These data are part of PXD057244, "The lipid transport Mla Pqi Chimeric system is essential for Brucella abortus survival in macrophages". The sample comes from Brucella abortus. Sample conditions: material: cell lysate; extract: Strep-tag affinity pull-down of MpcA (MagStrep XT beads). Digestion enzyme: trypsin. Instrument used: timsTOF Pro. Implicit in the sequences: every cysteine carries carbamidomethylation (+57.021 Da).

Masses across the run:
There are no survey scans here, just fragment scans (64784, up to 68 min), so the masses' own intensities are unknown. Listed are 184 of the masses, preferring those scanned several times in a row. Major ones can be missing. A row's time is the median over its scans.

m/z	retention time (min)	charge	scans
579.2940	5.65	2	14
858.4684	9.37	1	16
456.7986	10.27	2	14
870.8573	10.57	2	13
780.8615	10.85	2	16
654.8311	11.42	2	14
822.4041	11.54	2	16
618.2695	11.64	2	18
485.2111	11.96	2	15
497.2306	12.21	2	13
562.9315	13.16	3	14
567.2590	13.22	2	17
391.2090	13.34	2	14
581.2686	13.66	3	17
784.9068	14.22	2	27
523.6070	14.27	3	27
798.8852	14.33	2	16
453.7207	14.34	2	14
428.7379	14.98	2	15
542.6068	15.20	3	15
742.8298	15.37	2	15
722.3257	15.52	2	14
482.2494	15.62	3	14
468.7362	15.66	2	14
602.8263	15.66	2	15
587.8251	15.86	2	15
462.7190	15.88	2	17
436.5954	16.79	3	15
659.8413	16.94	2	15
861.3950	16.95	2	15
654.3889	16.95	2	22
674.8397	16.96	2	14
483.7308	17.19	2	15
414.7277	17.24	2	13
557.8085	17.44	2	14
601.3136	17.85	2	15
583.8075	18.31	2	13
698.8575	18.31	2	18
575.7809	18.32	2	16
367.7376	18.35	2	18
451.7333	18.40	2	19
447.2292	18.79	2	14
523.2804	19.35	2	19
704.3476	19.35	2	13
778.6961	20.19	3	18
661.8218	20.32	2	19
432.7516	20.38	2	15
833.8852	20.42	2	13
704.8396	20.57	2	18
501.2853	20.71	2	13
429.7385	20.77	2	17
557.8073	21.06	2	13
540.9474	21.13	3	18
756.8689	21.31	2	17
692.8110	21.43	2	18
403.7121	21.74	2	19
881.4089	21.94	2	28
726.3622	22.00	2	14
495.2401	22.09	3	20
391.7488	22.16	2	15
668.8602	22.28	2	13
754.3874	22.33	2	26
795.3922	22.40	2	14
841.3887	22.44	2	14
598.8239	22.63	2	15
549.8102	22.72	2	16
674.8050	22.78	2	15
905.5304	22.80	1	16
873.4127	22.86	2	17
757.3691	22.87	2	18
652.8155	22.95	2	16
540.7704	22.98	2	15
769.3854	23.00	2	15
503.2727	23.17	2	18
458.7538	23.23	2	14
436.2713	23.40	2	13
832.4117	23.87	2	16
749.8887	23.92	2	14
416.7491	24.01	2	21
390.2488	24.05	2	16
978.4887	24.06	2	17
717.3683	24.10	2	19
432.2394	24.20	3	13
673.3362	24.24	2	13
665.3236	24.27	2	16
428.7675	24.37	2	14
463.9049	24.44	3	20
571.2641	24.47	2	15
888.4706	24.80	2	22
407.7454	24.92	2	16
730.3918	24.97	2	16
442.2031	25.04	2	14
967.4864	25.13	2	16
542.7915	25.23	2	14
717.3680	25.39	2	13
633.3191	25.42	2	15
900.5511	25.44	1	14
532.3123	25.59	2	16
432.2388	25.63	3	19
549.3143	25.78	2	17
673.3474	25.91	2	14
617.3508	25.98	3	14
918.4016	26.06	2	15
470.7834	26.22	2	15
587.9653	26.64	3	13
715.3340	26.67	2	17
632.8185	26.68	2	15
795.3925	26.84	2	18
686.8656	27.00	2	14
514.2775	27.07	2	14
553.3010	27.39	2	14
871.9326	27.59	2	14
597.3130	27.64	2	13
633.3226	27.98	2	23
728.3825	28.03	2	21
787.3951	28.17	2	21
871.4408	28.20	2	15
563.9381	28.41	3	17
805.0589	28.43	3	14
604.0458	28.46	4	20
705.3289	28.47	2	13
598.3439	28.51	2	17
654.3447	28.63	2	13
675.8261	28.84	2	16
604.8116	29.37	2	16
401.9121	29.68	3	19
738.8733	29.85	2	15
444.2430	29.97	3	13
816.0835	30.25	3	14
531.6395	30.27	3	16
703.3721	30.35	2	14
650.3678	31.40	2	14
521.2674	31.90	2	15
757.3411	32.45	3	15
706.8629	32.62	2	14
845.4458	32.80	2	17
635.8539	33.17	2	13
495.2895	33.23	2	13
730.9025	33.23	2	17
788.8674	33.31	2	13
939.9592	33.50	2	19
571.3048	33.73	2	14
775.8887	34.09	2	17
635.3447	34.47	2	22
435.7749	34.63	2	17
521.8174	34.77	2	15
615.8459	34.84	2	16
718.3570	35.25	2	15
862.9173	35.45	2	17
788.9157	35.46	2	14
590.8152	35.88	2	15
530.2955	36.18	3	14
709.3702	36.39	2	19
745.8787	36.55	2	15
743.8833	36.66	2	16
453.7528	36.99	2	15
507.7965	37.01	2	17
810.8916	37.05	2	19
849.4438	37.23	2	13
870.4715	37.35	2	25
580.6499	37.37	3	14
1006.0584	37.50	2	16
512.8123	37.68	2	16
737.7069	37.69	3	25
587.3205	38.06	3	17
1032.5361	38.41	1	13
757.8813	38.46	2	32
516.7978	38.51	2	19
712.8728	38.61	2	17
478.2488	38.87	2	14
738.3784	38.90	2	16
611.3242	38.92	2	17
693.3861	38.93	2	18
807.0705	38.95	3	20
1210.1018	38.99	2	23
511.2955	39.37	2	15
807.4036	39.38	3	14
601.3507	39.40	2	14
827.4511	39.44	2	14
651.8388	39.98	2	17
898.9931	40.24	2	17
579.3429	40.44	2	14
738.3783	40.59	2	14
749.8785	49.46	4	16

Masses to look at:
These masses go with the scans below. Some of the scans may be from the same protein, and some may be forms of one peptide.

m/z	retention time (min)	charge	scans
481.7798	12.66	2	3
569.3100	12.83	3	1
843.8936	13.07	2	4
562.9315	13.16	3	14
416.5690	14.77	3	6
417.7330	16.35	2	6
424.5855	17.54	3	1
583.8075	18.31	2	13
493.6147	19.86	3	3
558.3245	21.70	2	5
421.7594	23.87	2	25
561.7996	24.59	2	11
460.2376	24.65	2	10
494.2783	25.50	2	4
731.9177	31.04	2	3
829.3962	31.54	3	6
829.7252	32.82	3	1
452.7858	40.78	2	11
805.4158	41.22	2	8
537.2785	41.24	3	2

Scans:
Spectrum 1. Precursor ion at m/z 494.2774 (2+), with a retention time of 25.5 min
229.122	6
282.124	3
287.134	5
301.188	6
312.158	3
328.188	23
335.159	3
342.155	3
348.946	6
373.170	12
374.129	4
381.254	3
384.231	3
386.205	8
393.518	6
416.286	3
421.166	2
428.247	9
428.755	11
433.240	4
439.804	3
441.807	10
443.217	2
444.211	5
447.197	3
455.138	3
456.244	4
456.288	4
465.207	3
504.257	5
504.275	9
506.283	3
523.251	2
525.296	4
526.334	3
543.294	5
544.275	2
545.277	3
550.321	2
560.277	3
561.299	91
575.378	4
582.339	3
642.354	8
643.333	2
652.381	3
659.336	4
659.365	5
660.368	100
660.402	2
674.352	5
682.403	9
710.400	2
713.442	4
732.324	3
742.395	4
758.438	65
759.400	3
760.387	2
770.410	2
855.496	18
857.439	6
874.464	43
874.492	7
Possible identities:
#1 LDVVGTVER | 99%
Explained peaks:
229.122 → b2
287.134 → y2-17
328.188 → b3
386.205 → y3-17
504.275 → y4
543.294 → y5-18
544.275 → y5-17
561.299 → y5
642.354 → y6-18
660.368 → y6
857.439 → y8-17
874.464 → y8

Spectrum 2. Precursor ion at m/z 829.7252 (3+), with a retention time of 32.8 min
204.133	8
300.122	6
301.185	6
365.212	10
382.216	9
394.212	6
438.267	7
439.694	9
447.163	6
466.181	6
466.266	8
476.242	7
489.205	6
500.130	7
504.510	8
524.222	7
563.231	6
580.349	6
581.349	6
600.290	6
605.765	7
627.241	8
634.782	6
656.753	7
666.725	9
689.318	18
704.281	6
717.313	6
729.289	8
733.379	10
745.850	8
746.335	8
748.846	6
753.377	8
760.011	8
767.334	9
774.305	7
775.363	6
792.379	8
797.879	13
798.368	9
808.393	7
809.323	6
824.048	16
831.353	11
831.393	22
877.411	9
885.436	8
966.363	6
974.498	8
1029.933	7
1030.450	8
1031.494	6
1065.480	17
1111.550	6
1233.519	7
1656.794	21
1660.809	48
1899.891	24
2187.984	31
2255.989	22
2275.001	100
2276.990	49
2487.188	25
Possible identities:
#1 LVSGACFASVGAVSNPDHGN[+0.9840]INDGK | 15%
#2 LVSGACFASVGAVSNPDHGNIN[+0.9840]DGK | 10%
#3 LVSGACFASVGAVSN[+0.9840]PDHGNINDGK | 5%
Explained peaks (top candidate):
204.133 → y2
466.181 → int CFAS
634.782 → y12(2+)
797.879 → y16(2+)
824.048 → precursor-17(3+)
1030.450 → y20(2+)
1031.494 → b11-18
1899.891 → y19
2187.984 → y22
2275.001 → y23

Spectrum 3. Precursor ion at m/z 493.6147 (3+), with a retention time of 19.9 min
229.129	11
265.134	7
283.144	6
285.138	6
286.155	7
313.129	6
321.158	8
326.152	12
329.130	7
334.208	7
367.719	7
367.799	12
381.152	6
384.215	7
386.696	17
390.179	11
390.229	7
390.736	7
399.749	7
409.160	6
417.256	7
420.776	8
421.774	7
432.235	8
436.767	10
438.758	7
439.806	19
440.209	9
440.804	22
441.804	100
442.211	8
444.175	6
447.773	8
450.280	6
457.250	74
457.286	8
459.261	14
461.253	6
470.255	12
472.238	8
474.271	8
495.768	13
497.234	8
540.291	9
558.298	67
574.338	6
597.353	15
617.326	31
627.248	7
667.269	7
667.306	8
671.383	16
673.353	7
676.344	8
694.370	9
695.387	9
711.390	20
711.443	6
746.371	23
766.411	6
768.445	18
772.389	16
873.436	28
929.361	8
Possible identities:
#1 ALKHFNPITPGQR | 99%
Explained peaks:
229.129 → y4(2+)
286.155 → y2-17
432.235 → y11(3+)
450.280 → b4
457.250 → y4
540.291 → y5-18
558.298 → y5
597.353 → b5
671.383 → y6
694.370 → b6-17
695.387 → y12-18(2+)
711.390 → b6
768.445 → y7

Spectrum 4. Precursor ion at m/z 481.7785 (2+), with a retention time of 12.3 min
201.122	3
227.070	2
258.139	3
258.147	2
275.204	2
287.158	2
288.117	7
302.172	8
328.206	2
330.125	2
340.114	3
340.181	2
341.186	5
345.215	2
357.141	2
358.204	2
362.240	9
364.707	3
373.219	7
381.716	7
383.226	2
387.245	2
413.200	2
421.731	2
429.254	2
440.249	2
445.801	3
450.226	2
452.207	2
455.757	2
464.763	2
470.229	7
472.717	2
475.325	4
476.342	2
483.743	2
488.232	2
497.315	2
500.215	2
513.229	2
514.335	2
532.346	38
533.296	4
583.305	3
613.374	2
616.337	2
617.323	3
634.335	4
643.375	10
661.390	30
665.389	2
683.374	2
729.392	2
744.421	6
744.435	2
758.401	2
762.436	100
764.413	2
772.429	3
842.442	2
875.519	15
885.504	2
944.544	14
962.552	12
Possible identities:
#1 SLTEGLSKK | 99%
Explained peaks:
201.122 → b2
258.147 → int GLS
275.204 → y2
288.117 → int TEG
302.172 → b3
345.215 → y3-17
362.240 → y3
381.716 → y7(2+)
413.200 → b4-18
429.254 → y8-18(2+)
470.229 → b5-18
475.325 → y4
488.232 → b5
514.335 → y5-18
532.346 → y5
583.305 → b6-18
643.375 → y6-18
661.390 → y6
744.421 → y7-18
762.436 → y7
875.519 → y8
962.552 → precursor

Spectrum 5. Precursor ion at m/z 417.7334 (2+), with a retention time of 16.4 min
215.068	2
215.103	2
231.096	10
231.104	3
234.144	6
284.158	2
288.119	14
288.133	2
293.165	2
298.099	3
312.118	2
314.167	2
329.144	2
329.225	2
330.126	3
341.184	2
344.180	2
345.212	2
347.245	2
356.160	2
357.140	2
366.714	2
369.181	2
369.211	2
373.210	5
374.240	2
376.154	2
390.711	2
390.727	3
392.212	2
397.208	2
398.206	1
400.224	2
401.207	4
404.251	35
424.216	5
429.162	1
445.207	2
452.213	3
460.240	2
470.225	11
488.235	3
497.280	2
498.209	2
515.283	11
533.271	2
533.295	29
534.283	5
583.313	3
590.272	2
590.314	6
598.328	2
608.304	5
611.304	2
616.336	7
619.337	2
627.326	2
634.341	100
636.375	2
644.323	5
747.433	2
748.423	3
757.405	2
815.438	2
Against scan 4, this peptide measures about 128.09 Da lighter. Recurring here: that scan's b5. Shifted by that mass: scan 4's y3 to 234.144 (y2 here), y5 to 404.251 (y4 here), y6 to 533.295 (y5 here), y7 to 634.341 (y6 here), y8 to 747.433 (y7 here).
Possible identities:
#1 SLTEGLSK | 99%
Explained peaks:
231.096 → int TE
234.144 → y2
284.158 → b3-18
288.119 → int TEG
344.180 → int LTE
401.207 → int LTEG
404.251 → y4
460.240 → a5
470.225 → b5-18
488.235 → b5
515.283 → y5-18
533.295 → y5
583.313 → b6-18
616.336 → y6-18
634.341 → y6
747.433 → y7

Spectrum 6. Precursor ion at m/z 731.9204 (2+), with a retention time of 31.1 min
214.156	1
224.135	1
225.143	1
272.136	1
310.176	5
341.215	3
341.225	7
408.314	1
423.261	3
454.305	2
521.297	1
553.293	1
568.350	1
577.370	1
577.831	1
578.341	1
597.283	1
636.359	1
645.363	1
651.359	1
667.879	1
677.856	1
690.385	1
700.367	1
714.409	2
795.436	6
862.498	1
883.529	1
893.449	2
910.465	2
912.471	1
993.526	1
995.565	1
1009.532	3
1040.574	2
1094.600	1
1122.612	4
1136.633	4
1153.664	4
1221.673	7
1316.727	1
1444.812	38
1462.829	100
Possible identities:
#1 QLVIVDRSELYK | 99%
Explained peaks:
214.156 → a2
310.176 → y2
341.215 → b3
423.261 → y3
454.305 → b4
553.293 → y9-17(2+)
651.359 → b6-17
667.879 → y11(2+)
795.436 → y6
893.449 → y7-17
910.465 → y7
1009.532 → y8
1040.574 → b9
1122.612 → y9
1136.633 → b10-17
1153.664 → b10
1221.673 → y10
1316.727 → b11
1462.829 → precursor

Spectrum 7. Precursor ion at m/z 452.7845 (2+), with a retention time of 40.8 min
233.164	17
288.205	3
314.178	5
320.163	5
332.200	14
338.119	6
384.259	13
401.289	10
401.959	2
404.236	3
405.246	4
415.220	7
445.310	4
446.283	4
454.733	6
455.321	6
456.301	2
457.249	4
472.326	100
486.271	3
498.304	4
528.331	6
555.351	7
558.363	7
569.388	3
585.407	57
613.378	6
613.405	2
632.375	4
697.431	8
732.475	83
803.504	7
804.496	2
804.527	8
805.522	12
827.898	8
Possible identities:
#1 TAFIALIR | 99%
Explained peaks:
288.205 → y2
320.163 → b3
332.200 → int AFI
384.259 → y3-17
401.289 → y3
472.326 → y4
486.271 → b5-18
585.407 → y5
732.475 → y6
803.504 → y7

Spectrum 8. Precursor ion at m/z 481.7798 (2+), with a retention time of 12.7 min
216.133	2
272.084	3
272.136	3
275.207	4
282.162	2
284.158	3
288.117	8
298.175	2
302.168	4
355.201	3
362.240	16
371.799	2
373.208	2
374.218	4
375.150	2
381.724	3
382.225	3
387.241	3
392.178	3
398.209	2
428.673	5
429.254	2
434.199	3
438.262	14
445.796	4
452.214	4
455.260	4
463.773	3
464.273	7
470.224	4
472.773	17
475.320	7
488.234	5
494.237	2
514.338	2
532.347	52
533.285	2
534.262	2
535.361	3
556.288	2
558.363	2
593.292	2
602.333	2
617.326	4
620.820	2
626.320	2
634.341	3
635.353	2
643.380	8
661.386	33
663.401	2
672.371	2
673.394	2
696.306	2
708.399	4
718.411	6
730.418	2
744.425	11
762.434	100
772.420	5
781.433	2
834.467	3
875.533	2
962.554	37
The same precursor as scan 4 and at about the same time. Recurring here: scan 4's y2, y3, y4, y5, y6, y7, y7(2+) and y8.
Possible identities:
#1 SLTEGLSKK | 99%
Explained peaks:
216.133 → int SK
275.207 → y2
284.158 → b3-18
288.117 → int TEG
302.168 → b3
362.240 → y3
373.208 → y7-17(2+)
381.724 → y7(2+)
429.254 → y8-18(2+)
438.262 → y8(2+)
470.224 → b5-18
472.773 → precursor-18(2+)
475.320 → y4
488.234 → b5
514.338 → y5-18
532.347 → y5
643.380 → y6-18
661.386 → y6
744.425 → y7-18
762.434 → y7
875.533 → y8
962.554 → precursor

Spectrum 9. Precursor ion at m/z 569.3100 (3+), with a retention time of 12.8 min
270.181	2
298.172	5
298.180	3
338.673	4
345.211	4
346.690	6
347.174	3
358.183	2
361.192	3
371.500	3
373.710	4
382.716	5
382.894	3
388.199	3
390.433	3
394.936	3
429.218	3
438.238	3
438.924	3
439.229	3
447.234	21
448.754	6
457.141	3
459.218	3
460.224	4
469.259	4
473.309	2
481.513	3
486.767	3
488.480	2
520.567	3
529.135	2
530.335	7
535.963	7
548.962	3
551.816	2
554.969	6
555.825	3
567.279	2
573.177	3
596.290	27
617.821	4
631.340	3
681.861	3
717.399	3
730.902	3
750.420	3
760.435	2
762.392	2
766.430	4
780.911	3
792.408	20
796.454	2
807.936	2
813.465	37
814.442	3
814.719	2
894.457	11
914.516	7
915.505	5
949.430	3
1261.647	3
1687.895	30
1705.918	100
Possible identities:
#1 TSGGRHPVTPWGKPTK | 99%
Explained peaks:
345.211 → y3
347.174 → b7(2+)
358.183 → int SGGR
388.199 → b8-17(2+)
447.234 → b9(2+)
448.754 → y8-18(2+)
469.259 → int PWGK
473.309 → y4
530.335 → y5
555.825 → y10(2+)
596.290 → b6
730.902 → y13(2+)
750.420 → y14-18(2+)
792.408 → b8
813.465 → y7
914.516 → y8
1705.918 → precursor

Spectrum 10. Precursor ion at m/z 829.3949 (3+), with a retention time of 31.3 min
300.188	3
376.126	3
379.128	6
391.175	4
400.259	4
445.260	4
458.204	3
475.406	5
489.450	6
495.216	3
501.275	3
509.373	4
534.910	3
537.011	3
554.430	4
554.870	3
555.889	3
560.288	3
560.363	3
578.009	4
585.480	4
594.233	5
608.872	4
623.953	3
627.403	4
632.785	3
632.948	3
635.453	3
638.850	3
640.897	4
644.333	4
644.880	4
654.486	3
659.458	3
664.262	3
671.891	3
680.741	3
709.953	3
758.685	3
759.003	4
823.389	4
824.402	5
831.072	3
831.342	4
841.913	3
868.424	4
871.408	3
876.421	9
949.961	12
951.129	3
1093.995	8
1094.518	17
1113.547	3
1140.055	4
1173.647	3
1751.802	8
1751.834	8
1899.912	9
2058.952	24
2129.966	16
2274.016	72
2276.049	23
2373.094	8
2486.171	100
Possible identities:
#1 LVSGACFASVGAVSNPDHGNINDGK | 90%
Explained peaks:
300.188 → b3
376.126 → int SGAC
758.685 → y23(3+)
823.389 → precursor-18(3+)
876.421 → y18(2+)
949.961 → y19(2+)
1093.995 → y22(2+)
1751.802 → b18-18
1751.834 → y18
2058.952 → y20
2129.966 → y21
2274.016 → y23
2373.094 → y24
2486.171 → precursor

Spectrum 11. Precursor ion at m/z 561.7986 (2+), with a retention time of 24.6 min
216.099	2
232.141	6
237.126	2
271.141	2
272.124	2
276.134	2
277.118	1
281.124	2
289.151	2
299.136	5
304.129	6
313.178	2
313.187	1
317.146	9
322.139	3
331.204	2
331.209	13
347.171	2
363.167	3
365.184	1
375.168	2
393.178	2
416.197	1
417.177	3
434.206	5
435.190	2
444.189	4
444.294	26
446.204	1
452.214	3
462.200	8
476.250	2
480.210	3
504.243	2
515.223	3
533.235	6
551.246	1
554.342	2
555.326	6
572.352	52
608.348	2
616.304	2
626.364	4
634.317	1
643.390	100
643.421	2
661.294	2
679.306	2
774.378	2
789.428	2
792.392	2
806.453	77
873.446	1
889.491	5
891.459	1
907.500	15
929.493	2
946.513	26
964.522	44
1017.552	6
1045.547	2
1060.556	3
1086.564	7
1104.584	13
Possible identities:
#1 SAGTYAQLVGR | 99%
Explained peaks:
216.099 → b3
232.141 → y2
289.151 → a4
299.136 → b4-18
304.129 → int GTY-18
313.187 → int AQL
317.146 → b4
322.139 → int GTY
331.209 → y3
363.167 → int YAQ
393.178 → int AGTY
444.294 → y4
452.214 → a5
462.200 → b5-18
476.250 → int YAQL
480.210 → b5
533.235 → b6-18
551.246 → b6
555.326 → y5-17
572.352 → y5
626.364 → y6-17
643.390 → y6
661.294 → b7-18
679.306 → b7
774.378 → b8-18
789.428 → y7-17
792.392 → b8
806.453 → y7
873.446 → b9-18
889.491 → y8-18
891.459 → b9
907.500 → y8
946.513 → y9-18
964.522 → y9
1017.552 → y10-18

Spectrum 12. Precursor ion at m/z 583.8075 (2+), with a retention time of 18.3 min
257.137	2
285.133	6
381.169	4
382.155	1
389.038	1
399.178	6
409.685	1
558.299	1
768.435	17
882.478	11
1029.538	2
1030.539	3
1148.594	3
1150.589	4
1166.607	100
Against scan 3, the neutral mass is about 312.22 Da lighter. Shared peaks include that scan's y5 and y7. Moved by the same mass: scan 3's b5 to 285.133 (b2 here), b6 to 399.178 (b3 here).
Possible identities:
#1 HFNPITPGQR | 90%
Explained peaks:
257.137 → a2
285.133 → b2
381.169 → b3-18
382.155 → b3-17
399.178 → b3
558.299 → y5
768.435 → y7
882.478 → y8
1029.538 → y9
1166.607 → precursor

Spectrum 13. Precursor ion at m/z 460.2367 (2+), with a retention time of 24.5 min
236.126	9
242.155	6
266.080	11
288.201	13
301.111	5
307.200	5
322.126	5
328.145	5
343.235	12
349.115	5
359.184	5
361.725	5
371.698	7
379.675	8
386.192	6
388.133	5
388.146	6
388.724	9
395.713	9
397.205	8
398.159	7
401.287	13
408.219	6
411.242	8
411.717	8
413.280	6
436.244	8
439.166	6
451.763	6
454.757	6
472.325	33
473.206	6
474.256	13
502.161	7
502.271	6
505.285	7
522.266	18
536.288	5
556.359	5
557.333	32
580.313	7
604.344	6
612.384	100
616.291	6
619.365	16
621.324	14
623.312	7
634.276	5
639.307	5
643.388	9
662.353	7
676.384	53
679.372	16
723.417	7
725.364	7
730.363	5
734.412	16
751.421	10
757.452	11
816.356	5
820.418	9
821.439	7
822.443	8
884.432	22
Possible identities:
#1 DQGM[+15.9949]AILR | 99%
Explained peaks:
288.201 → y2
301.111 → b3
401.287 → y3
472.325 → y4
502.161 → b5-17
612.384 → y6-64
619.365 → y5
676.384 → y6

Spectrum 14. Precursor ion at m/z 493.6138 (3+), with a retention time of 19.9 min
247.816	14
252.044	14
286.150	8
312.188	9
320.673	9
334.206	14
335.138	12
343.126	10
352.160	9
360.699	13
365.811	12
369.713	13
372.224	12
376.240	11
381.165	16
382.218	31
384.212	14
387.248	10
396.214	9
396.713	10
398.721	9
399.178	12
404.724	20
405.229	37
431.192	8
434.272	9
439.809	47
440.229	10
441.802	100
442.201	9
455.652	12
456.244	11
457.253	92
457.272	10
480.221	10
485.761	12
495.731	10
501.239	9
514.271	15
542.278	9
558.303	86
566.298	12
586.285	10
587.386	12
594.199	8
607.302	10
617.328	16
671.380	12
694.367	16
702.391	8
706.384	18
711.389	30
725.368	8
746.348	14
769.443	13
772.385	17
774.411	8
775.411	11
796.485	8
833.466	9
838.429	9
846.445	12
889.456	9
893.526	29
Same precursor as scan 3 and at about the same time. The peaks in common include that scan's b6, y4, y5 and y6.
Possible identities:
#1 ALKHFNPITPGQR | 90%
Explained peaks:
286.150 → y2-17
312.188 → int PIT
396.214 → b7-17(2+)
399.178 → int HFN
404.724 → b7(2+)
440.229 → y4-17
457.253 → y4
558.303 → y5
671.380 → y6
694.367 → b6-17
711.389 → b6

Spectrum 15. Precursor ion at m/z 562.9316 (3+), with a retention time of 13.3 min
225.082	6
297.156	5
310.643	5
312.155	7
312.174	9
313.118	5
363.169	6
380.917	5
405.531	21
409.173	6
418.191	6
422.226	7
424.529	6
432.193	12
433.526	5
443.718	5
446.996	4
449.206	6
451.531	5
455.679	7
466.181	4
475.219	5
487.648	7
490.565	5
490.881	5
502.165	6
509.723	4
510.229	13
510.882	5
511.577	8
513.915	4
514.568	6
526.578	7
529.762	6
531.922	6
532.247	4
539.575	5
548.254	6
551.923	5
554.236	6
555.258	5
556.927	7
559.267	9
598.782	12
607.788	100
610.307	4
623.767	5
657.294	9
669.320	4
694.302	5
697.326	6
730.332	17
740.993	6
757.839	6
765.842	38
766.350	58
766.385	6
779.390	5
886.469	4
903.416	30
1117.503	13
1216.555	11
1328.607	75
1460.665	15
Possible identities:
#1 GVAMNPVDHPHGGGEGR | 99%
Explained peaks:
312.155 → int PVD
475.219 → y5
509.723 → y10(2+)
532.247 → y6
556.927 → precursor-18(3+)
559.267 → y11(2+)
598.782 → y12-18(2+)
607.788 → y12(2+)
730.332 → y14(2+)
765.842 → y15(2+)
766.350 → y8
903.416 → y9
1117.503 → y11
1328.607 → y13

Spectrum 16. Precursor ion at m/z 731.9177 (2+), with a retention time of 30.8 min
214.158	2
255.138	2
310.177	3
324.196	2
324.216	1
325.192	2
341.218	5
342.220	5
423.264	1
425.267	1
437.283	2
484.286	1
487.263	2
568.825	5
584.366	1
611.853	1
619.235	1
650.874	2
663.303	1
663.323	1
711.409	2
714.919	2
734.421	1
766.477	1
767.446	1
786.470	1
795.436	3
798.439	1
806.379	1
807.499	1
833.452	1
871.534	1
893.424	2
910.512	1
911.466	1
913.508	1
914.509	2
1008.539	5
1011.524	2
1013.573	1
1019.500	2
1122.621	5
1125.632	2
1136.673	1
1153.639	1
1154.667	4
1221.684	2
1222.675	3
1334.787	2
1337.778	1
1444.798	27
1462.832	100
The same precursor as scan 6 and at about the same time. Recurring here: that scan's b3, b10, y2, y3, y6, y9 and y10.
Possible identities:
#1 QLVIVDRSELYK | 99%
Explained peaks:
214.158 → a2
310.177 → y2
324.196 → b3-17
341.218 → b3
423.264 → y3
437.283 → b4-17
568.825 → b10-17(2+)
795.436 → y6
893.424 → y7-17
1122.621 → y9
1153.639 → b10
1221.684 → y10
1334.787 → y11
1462.832 → precursor

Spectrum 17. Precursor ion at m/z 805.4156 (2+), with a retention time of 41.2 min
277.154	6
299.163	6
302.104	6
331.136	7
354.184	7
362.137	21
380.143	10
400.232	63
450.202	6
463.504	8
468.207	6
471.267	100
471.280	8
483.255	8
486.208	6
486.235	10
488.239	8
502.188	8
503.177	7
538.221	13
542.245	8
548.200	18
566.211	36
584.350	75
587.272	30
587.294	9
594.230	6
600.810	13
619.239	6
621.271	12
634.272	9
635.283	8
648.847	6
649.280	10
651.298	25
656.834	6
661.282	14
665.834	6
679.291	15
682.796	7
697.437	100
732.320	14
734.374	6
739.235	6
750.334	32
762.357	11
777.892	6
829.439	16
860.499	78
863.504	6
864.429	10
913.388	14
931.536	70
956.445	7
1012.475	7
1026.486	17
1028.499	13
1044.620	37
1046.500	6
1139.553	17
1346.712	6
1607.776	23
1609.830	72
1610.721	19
Possible identities:
#1 YTDGELAYILAPQR | 99%
Explained peaks:
277.154 → int YI
362.137 → b3-18
380.143 → b3
400.232 → y3
471.267 → y4
548.200 → b5-18
566.211 → b5
584.350 → y5
651.298 → a6
661.282 → b6-18
679.291 → b6
697.437 → y6
732.320 → b7-18
750.334 → b7
860.499 → y7
913.388 → b8
931.536 → y8
1026.486 → b9
1044.620 → y9
1139.553 → b10
1609.830 → precursor

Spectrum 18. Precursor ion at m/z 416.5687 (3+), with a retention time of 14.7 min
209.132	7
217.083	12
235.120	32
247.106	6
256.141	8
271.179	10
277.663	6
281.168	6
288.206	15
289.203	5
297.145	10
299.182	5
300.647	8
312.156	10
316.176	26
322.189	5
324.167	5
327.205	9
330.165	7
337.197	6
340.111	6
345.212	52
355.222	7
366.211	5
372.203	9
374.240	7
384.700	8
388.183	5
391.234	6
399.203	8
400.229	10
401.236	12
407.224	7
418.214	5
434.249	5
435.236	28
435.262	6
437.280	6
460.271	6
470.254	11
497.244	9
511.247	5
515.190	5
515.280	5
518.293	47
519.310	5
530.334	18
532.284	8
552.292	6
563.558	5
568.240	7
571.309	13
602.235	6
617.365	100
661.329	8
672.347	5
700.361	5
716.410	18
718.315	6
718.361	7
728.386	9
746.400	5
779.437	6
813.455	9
Relative to scan 9, this peptide measures about 458.22 Da lighter. The peaks in common include that scan's y3, y5 and y7.
Possible identities:
#1 HPVTPWGKPTK | 99%
Explained peaks:
235.120 → b2
316.176 → b3-18
327.205 → y3-18
345.212 → y3
372.203 → int WGK
435.236 → b4
530.334 → y5
532.284 → b5
700.361 → b6-18
716.410 → y6
718.361 → b6
813.455 → y7

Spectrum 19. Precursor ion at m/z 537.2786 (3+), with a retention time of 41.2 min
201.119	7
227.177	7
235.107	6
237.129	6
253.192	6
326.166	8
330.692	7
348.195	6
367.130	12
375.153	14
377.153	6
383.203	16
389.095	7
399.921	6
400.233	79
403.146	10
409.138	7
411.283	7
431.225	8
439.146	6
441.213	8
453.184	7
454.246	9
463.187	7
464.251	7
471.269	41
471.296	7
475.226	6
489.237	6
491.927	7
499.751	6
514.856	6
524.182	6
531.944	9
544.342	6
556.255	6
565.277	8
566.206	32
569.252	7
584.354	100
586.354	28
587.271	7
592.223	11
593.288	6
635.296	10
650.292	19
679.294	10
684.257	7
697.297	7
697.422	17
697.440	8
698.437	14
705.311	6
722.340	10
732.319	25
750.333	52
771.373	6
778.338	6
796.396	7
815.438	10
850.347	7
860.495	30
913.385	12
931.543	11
Same neutral mass as scan 17, in a different charge state and at about the same time. Recurring here: scan 17's b7, b8, y3, y4, y5, y6, y7 and y8.
Possible identities:
#1 YTDGELAYILAPQR | 99%
Explained peaks:
227.177 → int IL
235.107 → int AY
348.195 → int LAY
383.203 → y3-17
400.233 → y3
403.146 → int TDGE
454.246 → y4-17
471.269 → y4
566.206 → b5
584.354 → y5
679.294 → b6
697.440 → y6
722.340 → a7
732.319 → b7-18
750.333 → b7
860.495 → y7
913.385 → b8
931.543 → y8

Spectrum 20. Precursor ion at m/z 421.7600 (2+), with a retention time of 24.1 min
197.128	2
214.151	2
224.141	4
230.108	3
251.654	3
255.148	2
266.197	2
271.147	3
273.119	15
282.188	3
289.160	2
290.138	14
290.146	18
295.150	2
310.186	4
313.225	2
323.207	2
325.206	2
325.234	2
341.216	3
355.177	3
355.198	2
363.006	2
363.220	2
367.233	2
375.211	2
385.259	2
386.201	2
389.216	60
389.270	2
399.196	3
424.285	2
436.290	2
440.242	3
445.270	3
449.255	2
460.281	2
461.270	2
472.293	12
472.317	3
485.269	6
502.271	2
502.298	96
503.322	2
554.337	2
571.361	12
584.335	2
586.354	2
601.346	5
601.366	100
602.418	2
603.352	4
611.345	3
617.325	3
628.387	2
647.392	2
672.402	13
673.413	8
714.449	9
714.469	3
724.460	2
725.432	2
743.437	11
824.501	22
Against scan 16, the neutral mass is about 620.32 Da lighter. Recurring here: that scan's b3. Shifted by that mass: scan 16's y9 to 502.298 (y4 here), y10 to 601.366 (y5 here).
Possible identities:
#1 QLVIVDR | 99%
Explained peaks:
224.141 → b2-18
251.654 → y4(2+)
273.119 → y2-17
290.146 → y2
313.225 → a3
323.207 → b3-18
341.216 → b3
389.216 → y3
436.290 → b4-18
485.269 → y4-17
502.298 → y4
584.335 → y5-17
601.366 → y5
714.449 → y6

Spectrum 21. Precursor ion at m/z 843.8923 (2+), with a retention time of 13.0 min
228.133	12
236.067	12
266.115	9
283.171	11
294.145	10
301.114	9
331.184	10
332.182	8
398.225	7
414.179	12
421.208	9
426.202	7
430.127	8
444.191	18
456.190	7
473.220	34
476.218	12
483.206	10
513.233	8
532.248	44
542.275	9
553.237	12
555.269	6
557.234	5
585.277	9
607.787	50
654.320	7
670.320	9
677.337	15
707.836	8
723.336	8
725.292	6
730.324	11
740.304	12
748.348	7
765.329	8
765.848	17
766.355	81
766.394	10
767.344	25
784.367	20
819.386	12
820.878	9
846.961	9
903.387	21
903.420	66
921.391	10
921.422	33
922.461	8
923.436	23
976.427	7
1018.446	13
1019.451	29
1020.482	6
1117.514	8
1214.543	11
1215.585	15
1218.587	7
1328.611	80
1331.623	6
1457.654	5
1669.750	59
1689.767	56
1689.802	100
The same neutral mass as scan 15, at another charge and at about the same time. Recurring here: scan 15's y6, y8, y9, y11, y12(2+), y13, y14(2+) and y15(2+).
Possible identities:
#1 GVAMNPVDHPHGGGEGR | 99%
Explained peaks:
228.133 → b3
301.114 → int GGGE
414.179 → int AMNP
426.202 → int NPVD
456.190 → b5-17
473.220 → b5
532.248 → y6
553.237 → b6-17
607.787 → y12(2+)
730.324 → y14(2+)
748.348 → y8-18
765.848 → y15(2+)
766.355 → y8
767.344 → b8-17
784.367 → b8
903.420 → y9
921.422 → b9
1018.446 → y10
1117.514 → y11
1328.611 → y13

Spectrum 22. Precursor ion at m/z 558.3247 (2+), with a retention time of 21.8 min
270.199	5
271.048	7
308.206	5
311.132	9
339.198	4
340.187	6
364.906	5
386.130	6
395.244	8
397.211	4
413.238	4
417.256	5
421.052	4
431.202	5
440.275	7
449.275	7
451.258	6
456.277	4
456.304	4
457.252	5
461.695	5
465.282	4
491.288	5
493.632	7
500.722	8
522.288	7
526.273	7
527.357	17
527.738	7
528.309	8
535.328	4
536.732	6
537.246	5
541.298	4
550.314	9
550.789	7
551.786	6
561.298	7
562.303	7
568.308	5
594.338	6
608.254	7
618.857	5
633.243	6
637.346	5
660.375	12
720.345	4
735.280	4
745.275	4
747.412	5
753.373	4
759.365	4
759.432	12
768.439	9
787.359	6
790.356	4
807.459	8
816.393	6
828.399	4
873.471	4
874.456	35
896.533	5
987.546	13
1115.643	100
Relative to scan 1, this peptide measures about 128.09 Da heavier. Shared peaks include that scan's y5, y6 and y8. Shifted by that mass: scan 1's b3 to 456.277 (b4 here).
Possible identities:
#1 KLDVVGTVER | 99%
Explained peaks:
339.198 → b3-18
340.187 → b3-17
456.277 → b4
561.298 → y5
660.375 → y6
759.432 → y7
874.456 → y8
987.546 → y9
1115.643 → precursor

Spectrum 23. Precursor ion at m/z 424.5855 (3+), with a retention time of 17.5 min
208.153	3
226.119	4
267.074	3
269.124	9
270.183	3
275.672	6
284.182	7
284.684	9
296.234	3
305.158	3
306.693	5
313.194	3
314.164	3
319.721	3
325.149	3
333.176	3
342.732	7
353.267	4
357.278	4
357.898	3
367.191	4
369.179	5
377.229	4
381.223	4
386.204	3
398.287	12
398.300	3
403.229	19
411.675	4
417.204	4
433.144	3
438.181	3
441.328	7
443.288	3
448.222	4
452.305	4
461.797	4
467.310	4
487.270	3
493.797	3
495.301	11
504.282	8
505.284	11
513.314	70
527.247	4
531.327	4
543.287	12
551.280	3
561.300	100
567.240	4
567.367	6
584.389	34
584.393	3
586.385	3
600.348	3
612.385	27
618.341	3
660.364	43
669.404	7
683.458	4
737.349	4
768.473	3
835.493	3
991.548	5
Against scan 22, the neutral mass is about 156.10 Da heavier. Shared peaks include scan 22's y5 and y6. Moved by the same mass: scan 22's b4 to 612.385 (b5 here).
Possible identities:
#1 RKLDVVGTVER | 99%
Explained peaks:
306.693 → b5(2+)
386.204 → y3-17
398.287 → b3
403.229 → y3
495.301 → b4-18
504.282 → y4
513.314 → b4
543.287 → y5-18
561.300 → y5
584.389 → a5
612.385 → b5
660.364 → y6
768.473 → b7

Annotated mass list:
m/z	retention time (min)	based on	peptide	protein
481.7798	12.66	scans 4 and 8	SLTEGLSKK	rplB
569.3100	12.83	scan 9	TSGGRHPVTPWGKPTK	rplB
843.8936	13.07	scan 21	GVAMNPVDHPHGGGEGR	rplB
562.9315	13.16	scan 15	GVAMNPVDHPHGGGEGR	rplB
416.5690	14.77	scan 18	HPVTPWGKPTK	rplB
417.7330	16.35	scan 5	SLTEGLSK	rplB
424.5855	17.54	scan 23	RKLDVVGTVER	rplB
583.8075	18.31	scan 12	HFNPITPGQR	rplB
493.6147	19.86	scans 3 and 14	ALKHFNPITPGQR	rplB
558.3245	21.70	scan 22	KLDVVGTVER	rplB
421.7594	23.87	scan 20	QLVIVDR	rplB
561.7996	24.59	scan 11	SAGTYAQLVGR	rplB
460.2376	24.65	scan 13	DQGM[+15.9949]AILR	rplB
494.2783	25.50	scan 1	LDVVGTVER	rplB
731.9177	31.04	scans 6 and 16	QLVIVDRSELYK	rplB
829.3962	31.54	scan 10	LVSGACFASVGAVSNPDHGNINDGK	rplB
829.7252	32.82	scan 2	LVSGACFASVGAVSNPDHGN[+0.9840]INDGK (only a guess)	rplB, if the peptide is right
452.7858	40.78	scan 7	TAFIALIR	rplB
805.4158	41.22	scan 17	YTDGELAYILAPQR	rplB
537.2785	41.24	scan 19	YTDGELAYILAPQR	rplB

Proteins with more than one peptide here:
- Scans 1, 3, 4, 5, 6, 7, 8, 9, 10, 11, 12, 13, 14, 15, 16, 17, 18, 19, 20, 21, 22 and 23: 17 peptides of Large ribosomal subunit protein uL2 (rplB, Q57CR1). These scans cover residues 2-26, 32-40, 70-80, 88-109, 157-175, 183-207 and 222-254 of its 277 residues. Scan 2 may belong here too.